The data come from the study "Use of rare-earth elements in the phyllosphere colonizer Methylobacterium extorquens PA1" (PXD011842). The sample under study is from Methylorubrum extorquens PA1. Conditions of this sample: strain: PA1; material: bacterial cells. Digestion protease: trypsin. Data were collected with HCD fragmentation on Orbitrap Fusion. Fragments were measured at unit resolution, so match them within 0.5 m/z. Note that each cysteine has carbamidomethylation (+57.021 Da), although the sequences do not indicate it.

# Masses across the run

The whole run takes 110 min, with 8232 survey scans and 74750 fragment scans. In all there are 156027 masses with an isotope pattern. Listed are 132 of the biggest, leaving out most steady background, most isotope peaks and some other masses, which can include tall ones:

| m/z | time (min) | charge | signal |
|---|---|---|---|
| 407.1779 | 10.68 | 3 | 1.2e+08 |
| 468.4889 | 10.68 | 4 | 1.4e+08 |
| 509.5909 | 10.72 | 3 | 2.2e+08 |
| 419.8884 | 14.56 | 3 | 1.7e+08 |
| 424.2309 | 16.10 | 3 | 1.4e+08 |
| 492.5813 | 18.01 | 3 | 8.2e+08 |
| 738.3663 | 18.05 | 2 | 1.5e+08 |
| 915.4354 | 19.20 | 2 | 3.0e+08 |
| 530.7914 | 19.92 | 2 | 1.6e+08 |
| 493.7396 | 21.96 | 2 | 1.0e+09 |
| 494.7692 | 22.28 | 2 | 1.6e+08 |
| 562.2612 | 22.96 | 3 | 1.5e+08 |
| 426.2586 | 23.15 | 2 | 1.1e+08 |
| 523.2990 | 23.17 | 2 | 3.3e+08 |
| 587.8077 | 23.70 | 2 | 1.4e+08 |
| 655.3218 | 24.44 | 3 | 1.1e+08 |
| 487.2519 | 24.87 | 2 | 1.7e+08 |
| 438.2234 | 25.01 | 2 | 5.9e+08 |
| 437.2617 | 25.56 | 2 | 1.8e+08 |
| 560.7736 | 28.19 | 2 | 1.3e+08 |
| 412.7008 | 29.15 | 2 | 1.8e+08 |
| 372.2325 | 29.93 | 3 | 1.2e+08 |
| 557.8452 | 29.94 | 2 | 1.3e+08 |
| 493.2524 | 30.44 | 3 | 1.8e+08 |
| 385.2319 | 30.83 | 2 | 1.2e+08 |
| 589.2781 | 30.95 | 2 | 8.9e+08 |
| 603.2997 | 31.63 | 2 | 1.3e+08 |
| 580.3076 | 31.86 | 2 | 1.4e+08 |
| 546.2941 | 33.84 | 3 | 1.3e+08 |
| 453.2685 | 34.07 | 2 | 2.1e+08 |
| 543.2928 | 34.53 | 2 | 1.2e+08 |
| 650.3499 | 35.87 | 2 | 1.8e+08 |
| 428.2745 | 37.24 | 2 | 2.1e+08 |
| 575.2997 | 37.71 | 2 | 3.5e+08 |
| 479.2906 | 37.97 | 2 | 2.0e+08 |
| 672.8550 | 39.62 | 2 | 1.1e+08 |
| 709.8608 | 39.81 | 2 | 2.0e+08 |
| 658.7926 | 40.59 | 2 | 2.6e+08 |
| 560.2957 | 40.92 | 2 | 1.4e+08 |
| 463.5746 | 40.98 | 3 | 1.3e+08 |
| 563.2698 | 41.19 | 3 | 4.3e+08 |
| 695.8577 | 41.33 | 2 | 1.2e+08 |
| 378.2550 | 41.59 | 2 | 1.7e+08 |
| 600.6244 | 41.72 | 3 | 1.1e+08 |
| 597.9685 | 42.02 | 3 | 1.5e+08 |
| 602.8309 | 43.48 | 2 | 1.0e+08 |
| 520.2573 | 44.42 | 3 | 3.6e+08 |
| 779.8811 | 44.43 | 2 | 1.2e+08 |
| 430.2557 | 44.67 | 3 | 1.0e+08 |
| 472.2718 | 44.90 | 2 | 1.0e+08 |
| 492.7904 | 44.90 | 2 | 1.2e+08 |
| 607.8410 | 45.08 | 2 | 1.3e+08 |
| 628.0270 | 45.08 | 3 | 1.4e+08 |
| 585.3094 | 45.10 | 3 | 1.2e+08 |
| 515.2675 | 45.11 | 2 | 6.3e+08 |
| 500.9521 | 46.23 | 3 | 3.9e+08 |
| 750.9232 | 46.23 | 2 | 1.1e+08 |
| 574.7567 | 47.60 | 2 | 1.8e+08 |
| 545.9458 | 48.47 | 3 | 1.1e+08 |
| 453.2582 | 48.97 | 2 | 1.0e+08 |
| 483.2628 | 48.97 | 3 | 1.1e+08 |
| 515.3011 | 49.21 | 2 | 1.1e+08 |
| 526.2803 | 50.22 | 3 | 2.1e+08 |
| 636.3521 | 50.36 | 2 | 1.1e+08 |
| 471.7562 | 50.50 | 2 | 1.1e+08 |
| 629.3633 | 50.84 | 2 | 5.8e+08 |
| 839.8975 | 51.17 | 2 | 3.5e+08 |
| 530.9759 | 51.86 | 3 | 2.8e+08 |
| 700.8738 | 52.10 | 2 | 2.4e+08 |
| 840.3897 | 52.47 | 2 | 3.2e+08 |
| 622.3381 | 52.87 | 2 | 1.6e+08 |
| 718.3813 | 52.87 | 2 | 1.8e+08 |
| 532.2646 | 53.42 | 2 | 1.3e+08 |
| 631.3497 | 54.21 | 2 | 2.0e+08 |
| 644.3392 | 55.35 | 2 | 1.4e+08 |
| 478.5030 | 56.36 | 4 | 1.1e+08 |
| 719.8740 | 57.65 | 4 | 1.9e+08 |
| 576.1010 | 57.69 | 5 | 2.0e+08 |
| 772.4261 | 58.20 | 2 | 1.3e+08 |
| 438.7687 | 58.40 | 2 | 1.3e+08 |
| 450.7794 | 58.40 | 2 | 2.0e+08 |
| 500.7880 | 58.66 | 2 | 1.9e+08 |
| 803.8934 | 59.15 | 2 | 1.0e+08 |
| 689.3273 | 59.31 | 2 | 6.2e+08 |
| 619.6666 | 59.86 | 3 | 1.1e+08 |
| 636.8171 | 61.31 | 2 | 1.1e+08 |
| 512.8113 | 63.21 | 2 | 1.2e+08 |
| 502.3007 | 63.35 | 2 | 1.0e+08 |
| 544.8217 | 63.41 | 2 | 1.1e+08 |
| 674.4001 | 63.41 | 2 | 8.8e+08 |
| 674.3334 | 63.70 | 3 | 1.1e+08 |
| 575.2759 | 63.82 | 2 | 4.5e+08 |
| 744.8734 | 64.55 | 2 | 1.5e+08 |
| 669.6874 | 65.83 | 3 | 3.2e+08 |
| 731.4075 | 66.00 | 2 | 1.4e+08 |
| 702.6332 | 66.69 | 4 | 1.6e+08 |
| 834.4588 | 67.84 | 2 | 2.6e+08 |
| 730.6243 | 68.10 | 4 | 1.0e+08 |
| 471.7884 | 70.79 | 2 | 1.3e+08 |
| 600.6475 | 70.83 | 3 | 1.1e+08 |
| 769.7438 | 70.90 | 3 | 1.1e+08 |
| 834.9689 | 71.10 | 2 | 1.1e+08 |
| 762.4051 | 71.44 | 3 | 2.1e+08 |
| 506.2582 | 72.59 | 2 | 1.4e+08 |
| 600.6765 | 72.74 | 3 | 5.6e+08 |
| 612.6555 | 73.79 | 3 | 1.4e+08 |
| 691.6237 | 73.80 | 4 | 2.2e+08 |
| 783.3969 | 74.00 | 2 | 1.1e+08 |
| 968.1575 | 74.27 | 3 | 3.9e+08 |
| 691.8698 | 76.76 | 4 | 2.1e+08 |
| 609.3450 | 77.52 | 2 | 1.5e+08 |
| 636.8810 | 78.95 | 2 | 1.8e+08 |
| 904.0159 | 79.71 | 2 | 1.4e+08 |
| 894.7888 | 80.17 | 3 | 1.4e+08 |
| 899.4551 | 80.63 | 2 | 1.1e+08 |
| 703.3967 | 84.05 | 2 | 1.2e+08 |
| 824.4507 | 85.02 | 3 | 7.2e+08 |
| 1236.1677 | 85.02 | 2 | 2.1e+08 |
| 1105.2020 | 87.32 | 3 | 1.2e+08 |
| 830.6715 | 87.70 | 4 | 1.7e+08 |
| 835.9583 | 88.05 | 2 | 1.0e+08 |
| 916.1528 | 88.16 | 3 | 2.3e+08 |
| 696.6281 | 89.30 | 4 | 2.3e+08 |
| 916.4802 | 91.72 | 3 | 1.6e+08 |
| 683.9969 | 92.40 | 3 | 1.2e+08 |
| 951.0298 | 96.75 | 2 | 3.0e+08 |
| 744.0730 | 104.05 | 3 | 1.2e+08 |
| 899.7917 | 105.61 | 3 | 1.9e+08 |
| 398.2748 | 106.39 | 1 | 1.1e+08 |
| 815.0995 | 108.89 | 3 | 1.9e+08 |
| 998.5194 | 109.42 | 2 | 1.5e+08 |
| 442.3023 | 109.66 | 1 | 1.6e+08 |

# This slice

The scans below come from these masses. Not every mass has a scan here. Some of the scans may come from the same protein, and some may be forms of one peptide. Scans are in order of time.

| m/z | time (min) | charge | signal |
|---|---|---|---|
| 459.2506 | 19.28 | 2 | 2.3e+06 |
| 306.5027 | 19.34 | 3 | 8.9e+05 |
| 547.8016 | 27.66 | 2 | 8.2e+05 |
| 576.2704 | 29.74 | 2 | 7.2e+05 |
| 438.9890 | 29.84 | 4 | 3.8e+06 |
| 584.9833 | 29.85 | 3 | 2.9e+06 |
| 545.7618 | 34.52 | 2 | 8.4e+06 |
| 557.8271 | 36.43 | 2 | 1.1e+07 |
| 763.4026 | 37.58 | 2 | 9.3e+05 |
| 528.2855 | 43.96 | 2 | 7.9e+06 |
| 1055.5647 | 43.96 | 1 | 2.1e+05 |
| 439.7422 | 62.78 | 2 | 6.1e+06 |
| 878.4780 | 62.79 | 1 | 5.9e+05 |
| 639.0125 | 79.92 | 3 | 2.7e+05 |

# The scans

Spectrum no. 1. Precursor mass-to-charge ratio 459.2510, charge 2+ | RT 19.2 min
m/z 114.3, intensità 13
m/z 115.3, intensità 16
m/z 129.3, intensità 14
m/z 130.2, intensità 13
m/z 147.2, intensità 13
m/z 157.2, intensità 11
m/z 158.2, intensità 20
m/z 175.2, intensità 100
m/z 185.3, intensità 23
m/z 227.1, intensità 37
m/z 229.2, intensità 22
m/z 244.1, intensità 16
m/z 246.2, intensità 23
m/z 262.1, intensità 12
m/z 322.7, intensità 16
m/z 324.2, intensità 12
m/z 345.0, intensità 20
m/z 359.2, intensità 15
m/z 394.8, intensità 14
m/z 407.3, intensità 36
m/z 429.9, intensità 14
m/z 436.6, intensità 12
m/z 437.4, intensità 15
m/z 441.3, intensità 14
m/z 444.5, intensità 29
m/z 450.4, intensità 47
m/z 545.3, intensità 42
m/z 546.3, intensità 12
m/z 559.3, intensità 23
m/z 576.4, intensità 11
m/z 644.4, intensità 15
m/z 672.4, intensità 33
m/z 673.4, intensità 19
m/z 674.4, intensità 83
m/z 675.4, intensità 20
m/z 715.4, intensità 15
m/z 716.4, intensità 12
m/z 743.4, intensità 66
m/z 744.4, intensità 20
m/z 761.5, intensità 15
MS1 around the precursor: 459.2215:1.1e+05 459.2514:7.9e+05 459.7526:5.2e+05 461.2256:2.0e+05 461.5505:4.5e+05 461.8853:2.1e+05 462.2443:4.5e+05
Rank 1: SREWLAR
Est. probability: 99%
Close rivals: none
Ion assignments: y_1-H2O (157.2) | y_1 (175.2) | b_2-NH3 (227.1) | y_2-NH3 (229.2) | b_2 (244.1) | y_2 (246.2) | y_3 (359.2) | p-H2O²⁺ (450.4) | y_4 (545.3) | y_4 isotope (546.3) | b_4 (559.3) | b_5 (672.4) | b_5 isotope (673.4) | y_5 (674.4) | y_5 isotope (675.4) | a_6 (715.4) | b_6 (743.4) | b_6 isotope (744.4)

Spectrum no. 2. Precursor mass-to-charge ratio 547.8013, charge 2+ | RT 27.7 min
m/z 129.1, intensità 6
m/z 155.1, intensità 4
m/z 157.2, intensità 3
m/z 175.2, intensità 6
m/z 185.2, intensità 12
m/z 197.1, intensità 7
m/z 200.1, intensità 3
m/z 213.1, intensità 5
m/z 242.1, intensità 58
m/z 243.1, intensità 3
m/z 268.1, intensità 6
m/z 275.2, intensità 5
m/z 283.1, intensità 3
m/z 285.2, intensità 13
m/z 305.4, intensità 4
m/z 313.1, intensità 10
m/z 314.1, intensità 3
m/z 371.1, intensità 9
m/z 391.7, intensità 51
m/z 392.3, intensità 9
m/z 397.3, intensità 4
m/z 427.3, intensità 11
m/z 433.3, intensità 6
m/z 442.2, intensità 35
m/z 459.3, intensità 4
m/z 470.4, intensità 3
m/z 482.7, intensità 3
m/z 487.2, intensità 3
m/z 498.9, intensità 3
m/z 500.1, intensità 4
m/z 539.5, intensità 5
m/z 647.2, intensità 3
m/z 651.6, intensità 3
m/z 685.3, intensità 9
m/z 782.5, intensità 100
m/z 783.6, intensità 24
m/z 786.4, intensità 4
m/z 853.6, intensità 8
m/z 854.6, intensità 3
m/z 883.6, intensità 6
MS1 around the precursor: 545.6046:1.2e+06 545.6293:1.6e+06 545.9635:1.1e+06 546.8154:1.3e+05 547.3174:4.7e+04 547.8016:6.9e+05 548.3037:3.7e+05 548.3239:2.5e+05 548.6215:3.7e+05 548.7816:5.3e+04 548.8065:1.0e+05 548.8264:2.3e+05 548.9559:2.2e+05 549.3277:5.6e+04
Rank 1: GALAPGQEPVR
Est. probability: 99%
Close rivals: none
Ion assignments: b_2 (129.1) | y_1-H2O (157.2) | y_1 (175.2) | b_3 (242.1) | a_4 (285.2) | b_4 (313.1) | y_3 (371.1) | y_7²⁺ (391.7) | b_5-H2O (392.3) | y_8²⁺ (427.3) | y_6 (685.3) | y_7 (782.5) | y_7 isotope (783.6) | y_8 (853.6) | y_8 isotope (854.6)

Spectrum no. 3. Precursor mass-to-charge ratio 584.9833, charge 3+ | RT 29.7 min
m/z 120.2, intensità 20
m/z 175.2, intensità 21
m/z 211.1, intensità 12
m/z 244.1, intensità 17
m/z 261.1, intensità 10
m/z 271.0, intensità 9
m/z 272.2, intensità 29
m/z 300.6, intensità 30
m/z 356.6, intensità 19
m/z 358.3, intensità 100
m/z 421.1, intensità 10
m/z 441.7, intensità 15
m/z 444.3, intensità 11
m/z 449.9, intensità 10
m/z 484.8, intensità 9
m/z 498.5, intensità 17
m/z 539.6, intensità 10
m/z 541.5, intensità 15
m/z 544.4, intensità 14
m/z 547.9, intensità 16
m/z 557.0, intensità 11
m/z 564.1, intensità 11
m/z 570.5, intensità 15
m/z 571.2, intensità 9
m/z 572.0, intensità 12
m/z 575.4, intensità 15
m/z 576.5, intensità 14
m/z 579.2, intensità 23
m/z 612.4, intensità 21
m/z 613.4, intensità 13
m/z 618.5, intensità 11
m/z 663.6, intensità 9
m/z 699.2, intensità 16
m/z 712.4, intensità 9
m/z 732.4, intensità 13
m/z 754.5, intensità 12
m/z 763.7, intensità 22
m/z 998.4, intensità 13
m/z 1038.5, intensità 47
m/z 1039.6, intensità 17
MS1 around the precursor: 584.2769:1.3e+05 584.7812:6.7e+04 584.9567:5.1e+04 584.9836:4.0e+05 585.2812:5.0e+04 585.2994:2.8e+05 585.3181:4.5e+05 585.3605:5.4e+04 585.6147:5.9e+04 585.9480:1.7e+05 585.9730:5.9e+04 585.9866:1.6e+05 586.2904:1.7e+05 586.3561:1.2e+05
Rank 1: AREALAPLTDDRPTAR
Est. probability: 99%
Close rivals: none
Ion assignments: y_1 (175.2) | b_2-NH3 (211.1) | y_6²⁺ (358.3) | y_4 (444.3) | b_5 (541.5) | p-H2O³⁺ (579.2) | b_6 (612.4) | y_12²⁺ (663.6) | y_13²⁺ (699.2) | b_14²⁺ or y_14-H2O²⁺ (754.5) | y_14²⁺ (763.7) | b_10 (1038.5) | b_10 isotope (1039.6)

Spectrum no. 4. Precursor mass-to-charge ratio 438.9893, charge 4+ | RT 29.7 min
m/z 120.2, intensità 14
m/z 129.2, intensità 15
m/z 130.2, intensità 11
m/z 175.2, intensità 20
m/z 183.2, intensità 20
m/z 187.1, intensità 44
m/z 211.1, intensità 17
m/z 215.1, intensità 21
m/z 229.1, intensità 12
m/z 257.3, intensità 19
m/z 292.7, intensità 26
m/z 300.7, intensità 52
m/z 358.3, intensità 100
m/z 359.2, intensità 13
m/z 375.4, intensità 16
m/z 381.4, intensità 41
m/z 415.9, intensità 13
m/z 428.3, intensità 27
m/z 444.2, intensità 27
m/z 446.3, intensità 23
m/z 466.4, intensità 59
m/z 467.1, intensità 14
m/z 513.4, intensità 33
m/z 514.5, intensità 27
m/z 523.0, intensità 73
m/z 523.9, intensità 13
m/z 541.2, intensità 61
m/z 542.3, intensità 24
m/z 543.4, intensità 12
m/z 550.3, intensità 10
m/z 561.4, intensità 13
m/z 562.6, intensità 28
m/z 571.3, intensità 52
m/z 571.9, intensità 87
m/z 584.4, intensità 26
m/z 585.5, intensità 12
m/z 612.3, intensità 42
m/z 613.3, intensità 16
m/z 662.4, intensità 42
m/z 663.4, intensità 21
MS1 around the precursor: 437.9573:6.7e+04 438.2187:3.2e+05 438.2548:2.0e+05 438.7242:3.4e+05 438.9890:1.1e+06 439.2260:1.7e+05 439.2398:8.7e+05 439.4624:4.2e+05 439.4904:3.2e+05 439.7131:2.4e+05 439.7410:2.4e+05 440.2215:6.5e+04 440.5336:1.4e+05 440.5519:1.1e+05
The same neutral mass as scan 3, in a different charge state and at about the same time. Recurring here: that scan's b_5, b_6, y_1, y_4 and y_6²⁺.
Rank 1: AREALAPLTDDRPTAR
Est. probability: 99%
Close rivals: none
Ion assignments: y_1 (175.2) | b_2-NH3 (211.1) | y_2-NH3 (229.1) | y_5²⁺ (300.7) | y_6²⁺ (358.3) | y_10³⁺ (381.4) | y_7²⁺ (415.9) | b_4 (428.3) | y_4 (444.2) | y_8²⁺ (466.4) | y_9²⁺ (523.0) | b_5 (541.2) | b_5 isotope (542.3) | y_10²⁺ (571.3) | b_6 (612.3) | b_6 isotope (613.3)

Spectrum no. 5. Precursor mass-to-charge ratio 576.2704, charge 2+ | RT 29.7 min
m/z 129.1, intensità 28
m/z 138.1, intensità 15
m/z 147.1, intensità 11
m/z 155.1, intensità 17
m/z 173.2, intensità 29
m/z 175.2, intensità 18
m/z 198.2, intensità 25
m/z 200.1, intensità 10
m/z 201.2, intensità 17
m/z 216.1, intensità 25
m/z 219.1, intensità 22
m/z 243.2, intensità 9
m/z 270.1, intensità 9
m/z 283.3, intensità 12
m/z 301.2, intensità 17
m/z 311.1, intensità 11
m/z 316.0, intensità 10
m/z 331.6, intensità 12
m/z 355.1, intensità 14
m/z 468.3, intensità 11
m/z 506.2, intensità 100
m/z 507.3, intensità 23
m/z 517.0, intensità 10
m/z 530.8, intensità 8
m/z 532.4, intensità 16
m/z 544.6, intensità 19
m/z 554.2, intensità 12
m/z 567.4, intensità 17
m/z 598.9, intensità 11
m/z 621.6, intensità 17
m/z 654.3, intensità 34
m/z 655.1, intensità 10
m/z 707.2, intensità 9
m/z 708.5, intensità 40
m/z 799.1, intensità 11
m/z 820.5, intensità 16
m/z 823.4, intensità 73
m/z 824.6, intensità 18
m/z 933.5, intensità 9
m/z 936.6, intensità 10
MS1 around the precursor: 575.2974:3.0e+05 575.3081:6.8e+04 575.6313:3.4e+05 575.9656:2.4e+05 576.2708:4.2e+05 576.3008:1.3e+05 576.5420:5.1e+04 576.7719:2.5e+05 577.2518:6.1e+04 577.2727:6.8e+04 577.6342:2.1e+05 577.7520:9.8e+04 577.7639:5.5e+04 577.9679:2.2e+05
Rank 1: AGSLDSDPYAR
Est. probability: 99%
Close rivals: none
Ion assignments: b_2 (129.1) | y_1 (175.2) | b_3-H2O (198.2) | b_3 (216.1) | a_4 (301.2) | y_5²⁺ or b_4-H2O (311.1) | y_4 (506.2) | y_4 isotope (507.3) | p-H2O²⁺ (567.4) | y_6 (708.5) | y_7 (823.4) | y_8 (936.6)

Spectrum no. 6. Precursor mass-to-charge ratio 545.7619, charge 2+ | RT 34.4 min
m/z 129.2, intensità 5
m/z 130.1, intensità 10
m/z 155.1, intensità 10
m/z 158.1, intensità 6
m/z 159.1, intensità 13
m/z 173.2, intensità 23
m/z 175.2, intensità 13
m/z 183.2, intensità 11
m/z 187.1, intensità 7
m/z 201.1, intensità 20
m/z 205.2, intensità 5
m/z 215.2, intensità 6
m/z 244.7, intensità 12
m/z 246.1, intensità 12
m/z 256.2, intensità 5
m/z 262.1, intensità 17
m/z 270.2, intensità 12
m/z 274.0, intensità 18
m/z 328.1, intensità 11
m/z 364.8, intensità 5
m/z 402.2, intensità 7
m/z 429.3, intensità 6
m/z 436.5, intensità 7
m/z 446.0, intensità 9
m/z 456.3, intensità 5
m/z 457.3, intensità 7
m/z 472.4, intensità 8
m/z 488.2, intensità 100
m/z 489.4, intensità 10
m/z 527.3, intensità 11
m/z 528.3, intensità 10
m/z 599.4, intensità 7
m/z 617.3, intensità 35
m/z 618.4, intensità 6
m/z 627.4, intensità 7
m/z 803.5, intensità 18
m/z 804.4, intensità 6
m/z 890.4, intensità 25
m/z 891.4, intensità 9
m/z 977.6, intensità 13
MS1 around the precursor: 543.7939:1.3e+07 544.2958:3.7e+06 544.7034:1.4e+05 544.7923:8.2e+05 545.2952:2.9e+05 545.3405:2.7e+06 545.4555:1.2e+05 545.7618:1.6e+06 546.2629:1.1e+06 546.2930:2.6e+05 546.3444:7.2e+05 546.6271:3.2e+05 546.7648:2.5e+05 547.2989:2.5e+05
Rank 1: LSSWEPESR
Est. probability: 99%
Close rivals: none
Ion assignments: y_1-NH3 (158.1) | immonium W (159.1) | a_2 (173.2) | y_1 (175.2) | b_2-H2O (183.2) | b_2 (201.1) | y_4²⁺ (244.7) | y_2 (262.1) | b_3-H2O (270.2) | y_6²⁺ (402.2) | y_7²⁺ (446.0) | b_4-H2O (456.3) | b_4-NH3 (457.3) | y_4 (488.2) | y_4 isotope (489.4) | y_5-H2O (599.4) | y_5 (617.3) | y_5 isotope (618.4) | y_6 (803.5) | y_6 isotope (804.4) | y_7 (890.4) | y_7 isotope (891.4) | y_8 (977.6)

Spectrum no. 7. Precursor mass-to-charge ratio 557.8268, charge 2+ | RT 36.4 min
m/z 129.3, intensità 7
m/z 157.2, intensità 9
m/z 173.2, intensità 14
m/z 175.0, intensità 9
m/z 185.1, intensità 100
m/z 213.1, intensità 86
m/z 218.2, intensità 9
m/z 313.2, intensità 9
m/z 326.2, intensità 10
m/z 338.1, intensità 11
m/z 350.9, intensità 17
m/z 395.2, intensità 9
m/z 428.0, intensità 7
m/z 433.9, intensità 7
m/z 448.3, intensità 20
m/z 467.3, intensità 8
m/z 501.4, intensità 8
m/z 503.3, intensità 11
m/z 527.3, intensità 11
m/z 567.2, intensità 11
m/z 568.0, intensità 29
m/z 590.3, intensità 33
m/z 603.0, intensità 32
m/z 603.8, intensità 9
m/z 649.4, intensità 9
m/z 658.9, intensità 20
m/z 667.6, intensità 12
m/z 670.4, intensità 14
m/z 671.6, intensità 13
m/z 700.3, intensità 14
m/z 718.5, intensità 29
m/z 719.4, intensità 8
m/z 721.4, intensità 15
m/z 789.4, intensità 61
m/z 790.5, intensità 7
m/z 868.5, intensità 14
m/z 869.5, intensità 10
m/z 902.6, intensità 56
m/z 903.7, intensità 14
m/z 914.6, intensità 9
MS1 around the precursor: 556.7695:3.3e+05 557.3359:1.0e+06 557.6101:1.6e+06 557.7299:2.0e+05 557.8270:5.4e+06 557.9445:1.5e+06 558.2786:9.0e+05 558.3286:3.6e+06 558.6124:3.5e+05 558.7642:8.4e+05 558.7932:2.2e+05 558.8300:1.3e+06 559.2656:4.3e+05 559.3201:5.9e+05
Rank 1: LVIAQAATEAK
Est. probability: 99%
Close rivals: none
Ion assignments: y_1-H2O (129.3) | a_2 (185.1) | b_2 (213.1) | y_2 (218.2) | b_3 (326.2) | y_7-H2O²⁺ (350.9) | y_8²⁺ (395.2) | y_4 (448.3) | y_6 (590.3) | b_7-H2O (649.4) | y_7 (718.5) | y_7 isotope (719.4) | y_8 (789.4) | y_8 isotope (790.5) | y_9 (902.6) | y_9 isotope (903.7)

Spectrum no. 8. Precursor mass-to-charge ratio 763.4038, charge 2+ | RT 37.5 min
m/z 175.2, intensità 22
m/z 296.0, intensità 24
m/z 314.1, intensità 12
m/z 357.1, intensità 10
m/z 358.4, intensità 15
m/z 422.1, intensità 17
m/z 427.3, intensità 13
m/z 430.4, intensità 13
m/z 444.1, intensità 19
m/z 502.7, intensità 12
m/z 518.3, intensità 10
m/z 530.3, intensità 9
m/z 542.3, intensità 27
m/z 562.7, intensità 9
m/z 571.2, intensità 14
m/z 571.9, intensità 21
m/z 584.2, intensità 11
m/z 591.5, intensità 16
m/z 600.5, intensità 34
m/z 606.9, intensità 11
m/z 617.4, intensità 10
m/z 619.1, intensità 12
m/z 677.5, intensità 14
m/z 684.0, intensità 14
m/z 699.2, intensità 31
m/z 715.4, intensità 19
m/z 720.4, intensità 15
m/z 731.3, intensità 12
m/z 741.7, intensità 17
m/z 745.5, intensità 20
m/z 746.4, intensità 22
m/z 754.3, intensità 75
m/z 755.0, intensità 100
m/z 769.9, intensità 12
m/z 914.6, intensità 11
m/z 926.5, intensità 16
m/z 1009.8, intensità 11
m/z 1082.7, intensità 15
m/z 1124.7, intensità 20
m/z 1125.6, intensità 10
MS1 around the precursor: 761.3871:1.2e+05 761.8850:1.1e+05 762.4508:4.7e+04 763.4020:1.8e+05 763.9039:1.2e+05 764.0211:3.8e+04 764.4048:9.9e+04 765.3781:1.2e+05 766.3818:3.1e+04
Compared with scan 3, this peptide measures about 227.14 Da lighter. Recurring here: scan 3's y_1 and y_13²⁺. Shifted by that mass: scan 3's b_5 to 314.1 (b_3 here).
Rank 1: EALAPLTDDRPTAR
Est. probability: 99%
Close rivals: none
Ion assignments: y_1 (175.2) | b_3 (314.1) | y_4-NH3 (427.3) | y_5 (600.5) | y_11²⁺ (606.9) | y_13²⁺ (699.2) | y_6 (715.4) | p-H2O²⁺ (754.3) | b_9 (926.5) | b_10 (1082.7)

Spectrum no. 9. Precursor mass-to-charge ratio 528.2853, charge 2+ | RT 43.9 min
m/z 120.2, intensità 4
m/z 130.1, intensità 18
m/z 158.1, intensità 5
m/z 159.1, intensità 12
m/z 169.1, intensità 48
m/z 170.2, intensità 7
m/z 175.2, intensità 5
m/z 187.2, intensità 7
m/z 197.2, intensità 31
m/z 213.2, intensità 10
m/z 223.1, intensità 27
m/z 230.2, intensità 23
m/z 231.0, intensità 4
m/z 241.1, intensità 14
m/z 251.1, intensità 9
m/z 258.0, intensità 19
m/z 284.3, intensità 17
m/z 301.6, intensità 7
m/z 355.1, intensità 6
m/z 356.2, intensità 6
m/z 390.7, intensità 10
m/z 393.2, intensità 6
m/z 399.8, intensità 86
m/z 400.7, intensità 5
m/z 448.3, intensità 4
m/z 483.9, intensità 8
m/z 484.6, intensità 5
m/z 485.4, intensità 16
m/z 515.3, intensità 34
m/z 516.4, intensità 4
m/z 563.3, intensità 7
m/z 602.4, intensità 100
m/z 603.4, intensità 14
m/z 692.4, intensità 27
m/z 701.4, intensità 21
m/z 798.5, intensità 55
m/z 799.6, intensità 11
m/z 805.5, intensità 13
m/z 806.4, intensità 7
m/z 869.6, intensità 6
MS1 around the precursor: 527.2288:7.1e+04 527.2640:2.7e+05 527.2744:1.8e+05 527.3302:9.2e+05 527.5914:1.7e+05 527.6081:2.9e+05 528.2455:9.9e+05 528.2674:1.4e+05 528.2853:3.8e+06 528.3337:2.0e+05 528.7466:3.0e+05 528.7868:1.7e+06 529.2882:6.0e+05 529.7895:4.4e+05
Rank 1: WAPVSPVSGR
Est. probability: 99%
Close rivals: none
Ion assignments: y_1-NH3 (158.1) | y_1 (175.2) | a_2 (230.2) | b_2-NH3 (241.1) | b_2 (258.0) | y_6²⁺ (301.6) | b_3 (355.1) | y_8²⁺ (399.8) | y_5 (515.3) | y_5 isotope (516.4) | y_6 (602.4) | y_6 isotope (603.4) | y_7 (701.4) | y_8 (798.5) | y_8 isotope (799.6) | y_9 (869.6)

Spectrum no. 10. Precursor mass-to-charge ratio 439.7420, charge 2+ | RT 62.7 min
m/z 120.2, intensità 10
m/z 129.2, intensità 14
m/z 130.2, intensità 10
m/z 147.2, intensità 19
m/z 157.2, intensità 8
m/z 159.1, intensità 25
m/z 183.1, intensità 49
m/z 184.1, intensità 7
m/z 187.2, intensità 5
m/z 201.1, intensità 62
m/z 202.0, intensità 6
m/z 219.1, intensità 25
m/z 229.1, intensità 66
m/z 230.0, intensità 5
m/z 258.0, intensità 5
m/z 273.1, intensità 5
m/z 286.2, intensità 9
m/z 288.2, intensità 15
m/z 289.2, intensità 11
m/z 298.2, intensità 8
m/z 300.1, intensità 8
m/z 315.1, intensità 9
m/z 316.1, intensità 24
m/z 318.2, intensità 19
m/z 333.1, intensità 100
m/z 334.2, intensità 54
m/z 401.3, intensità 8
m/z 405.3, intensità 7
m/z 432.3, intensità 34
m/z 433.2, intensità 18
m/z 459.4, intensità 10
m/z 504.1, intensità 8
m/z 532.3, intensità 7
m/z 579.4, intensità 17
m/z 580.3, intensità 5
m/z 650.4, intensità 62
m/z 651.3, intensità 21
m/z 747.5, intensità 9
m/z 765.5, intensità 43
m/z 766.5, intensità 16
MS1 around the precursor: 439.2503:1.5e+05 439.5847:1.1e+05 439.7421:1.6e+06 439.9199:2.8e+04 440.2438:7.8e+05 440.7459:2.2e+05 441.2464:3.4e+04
Rank 1: LDAFVWK
Est. probability: 99%
Close rivals: none
Ion assignments: immonium F (120.2) | y_1-H2O (129.2) | y_1 (147.2) | immonium W (159.1) | a_2 (201.1) | b_2 (229.1) | b_3 (300.1) | y_2-H2O (315.1) | y_2-NH3 (316.1) | y_2 (333.1) | y_3 (432.3) | y_4 (579.4) | y_4 isotope (580.3) | y_5 (650.4) | y_5 isotope (651.3) | y_6 (765.5) | y_6 isotope (766.5)

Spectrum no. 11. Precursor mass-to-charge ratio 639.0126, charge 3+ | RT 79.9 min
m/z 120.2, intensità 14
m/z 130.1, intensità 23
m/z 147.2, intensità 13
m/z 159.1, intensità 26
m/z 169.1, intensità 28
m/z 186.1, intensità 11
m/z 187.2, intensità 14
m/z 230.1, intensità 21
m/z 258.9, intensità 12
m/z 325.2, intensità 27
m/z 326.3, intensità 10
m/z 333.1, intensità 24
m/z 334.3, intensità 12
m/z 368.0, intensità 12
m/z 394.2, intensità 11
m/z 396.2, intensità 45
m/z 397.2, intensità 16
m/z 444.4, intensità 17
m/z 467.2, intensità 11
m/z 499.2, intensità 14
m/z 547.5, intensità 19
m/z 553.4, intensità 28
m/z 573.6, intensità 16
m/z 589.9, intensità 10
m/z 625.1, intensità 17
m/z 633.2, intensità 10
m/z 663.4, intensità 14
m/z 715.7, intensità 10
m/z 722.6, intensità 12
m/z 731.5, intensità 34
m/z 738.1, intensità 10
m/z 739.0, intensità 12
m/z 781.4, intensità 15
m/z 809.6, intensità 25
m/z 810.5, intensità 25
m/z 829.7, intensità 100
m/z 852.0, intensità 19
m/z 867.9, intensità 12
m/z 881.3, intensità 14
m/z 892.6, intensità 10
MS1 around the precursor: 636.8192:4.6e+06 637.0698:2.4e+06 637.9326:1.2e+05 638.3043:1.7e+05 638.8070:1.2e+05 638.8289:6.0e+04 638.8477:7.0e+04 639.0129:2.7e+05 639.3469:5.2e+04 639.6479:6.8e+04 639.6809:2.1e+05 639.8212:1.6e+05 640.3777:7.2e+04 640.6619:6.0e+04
Rank 1: WAPVSPVSGRLDAFVWK
Est. probability: 99%
Close rivals: none
Ion assignments: immonium F (120.2) | y_1 (147.2) | immonium W (159.1) | a_2 (230.1) | y_2 (333.1) | y_15³⁺ (553.4) | y_10²⁺ (589.9) | y_13²⁺ (731.5) | y_14²⁺ (781.4) | y_15²⁺ (829.7) | b_9 (881.3)

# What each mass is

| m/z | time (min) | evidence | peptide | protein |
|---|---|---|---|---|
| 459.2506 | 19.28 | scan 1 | SREWLAR | HemY domain protein (B7KZD8) |
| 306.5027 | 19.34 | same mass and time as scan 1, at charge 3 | SREWLAR | HemY domain protein (B7KZD8) |
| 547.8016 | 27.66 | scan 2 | GALAPGQEPVR | DUF1214 domain-containing protein (A0AAX3WJB7) |
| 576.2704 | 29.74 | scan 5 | AGSLDSDPYAR | DUF1214 domain-containing protein (A0AAX3WJB7) |
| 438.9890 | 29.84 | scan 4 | AREALAPLTDDRPTAR | HemY domain protein (B7KZD8) |
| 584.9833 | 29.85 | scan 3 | AREALAPLTDDRPTAR | HemY domain protein (B7KZD8) |
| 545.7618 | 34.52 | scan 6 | LSSWEPESR | HemY domain protein (B7KZD8) |
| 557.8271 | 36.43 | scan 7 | LVIAQAATEAK | HemY domain protein (B7KZD8) |
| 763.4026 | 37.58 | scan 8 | EALAPLTDDRPTAR | HemY domain protein (B7KZD8) |
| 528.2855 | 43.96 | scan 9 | WAPVSPVSGR | HemY domain protein (B7KZD8) |
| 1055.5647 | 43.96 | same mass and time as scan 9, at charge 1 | WAPVSPVSGR | HemY domain protein (B7KZD8) |
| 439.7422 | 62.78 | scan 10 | LDAFVWK | HemY domain protein (B7KZD8) |
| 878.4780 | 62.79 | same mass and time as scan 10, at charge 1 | LDAFVWK | HemY domain protein (B7KZD8) |
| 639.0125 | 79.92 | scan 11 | WAPVSPVSGRLDAFVWK | HemY domain protein (B7KZD8) |

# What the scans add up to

- Scans 1, 3, 4, 6, 7, 8, 9, 10 and 11: 8 peptides of HemY domain protein (Mchl_0749, B7KZD8, Methylorubrum extorquens). These scans cover residues 322-341, 346-361, 381-387 and 407-423 of its 511 residues.
- Scans 2 and 5: 2 peptides of DUF1214 domain-containing protein (KEC54_04635, A0AAX3WJB7, Methylorubrum extorquens). These scans cover residues 95-105 and 161-171 of its 243 residues.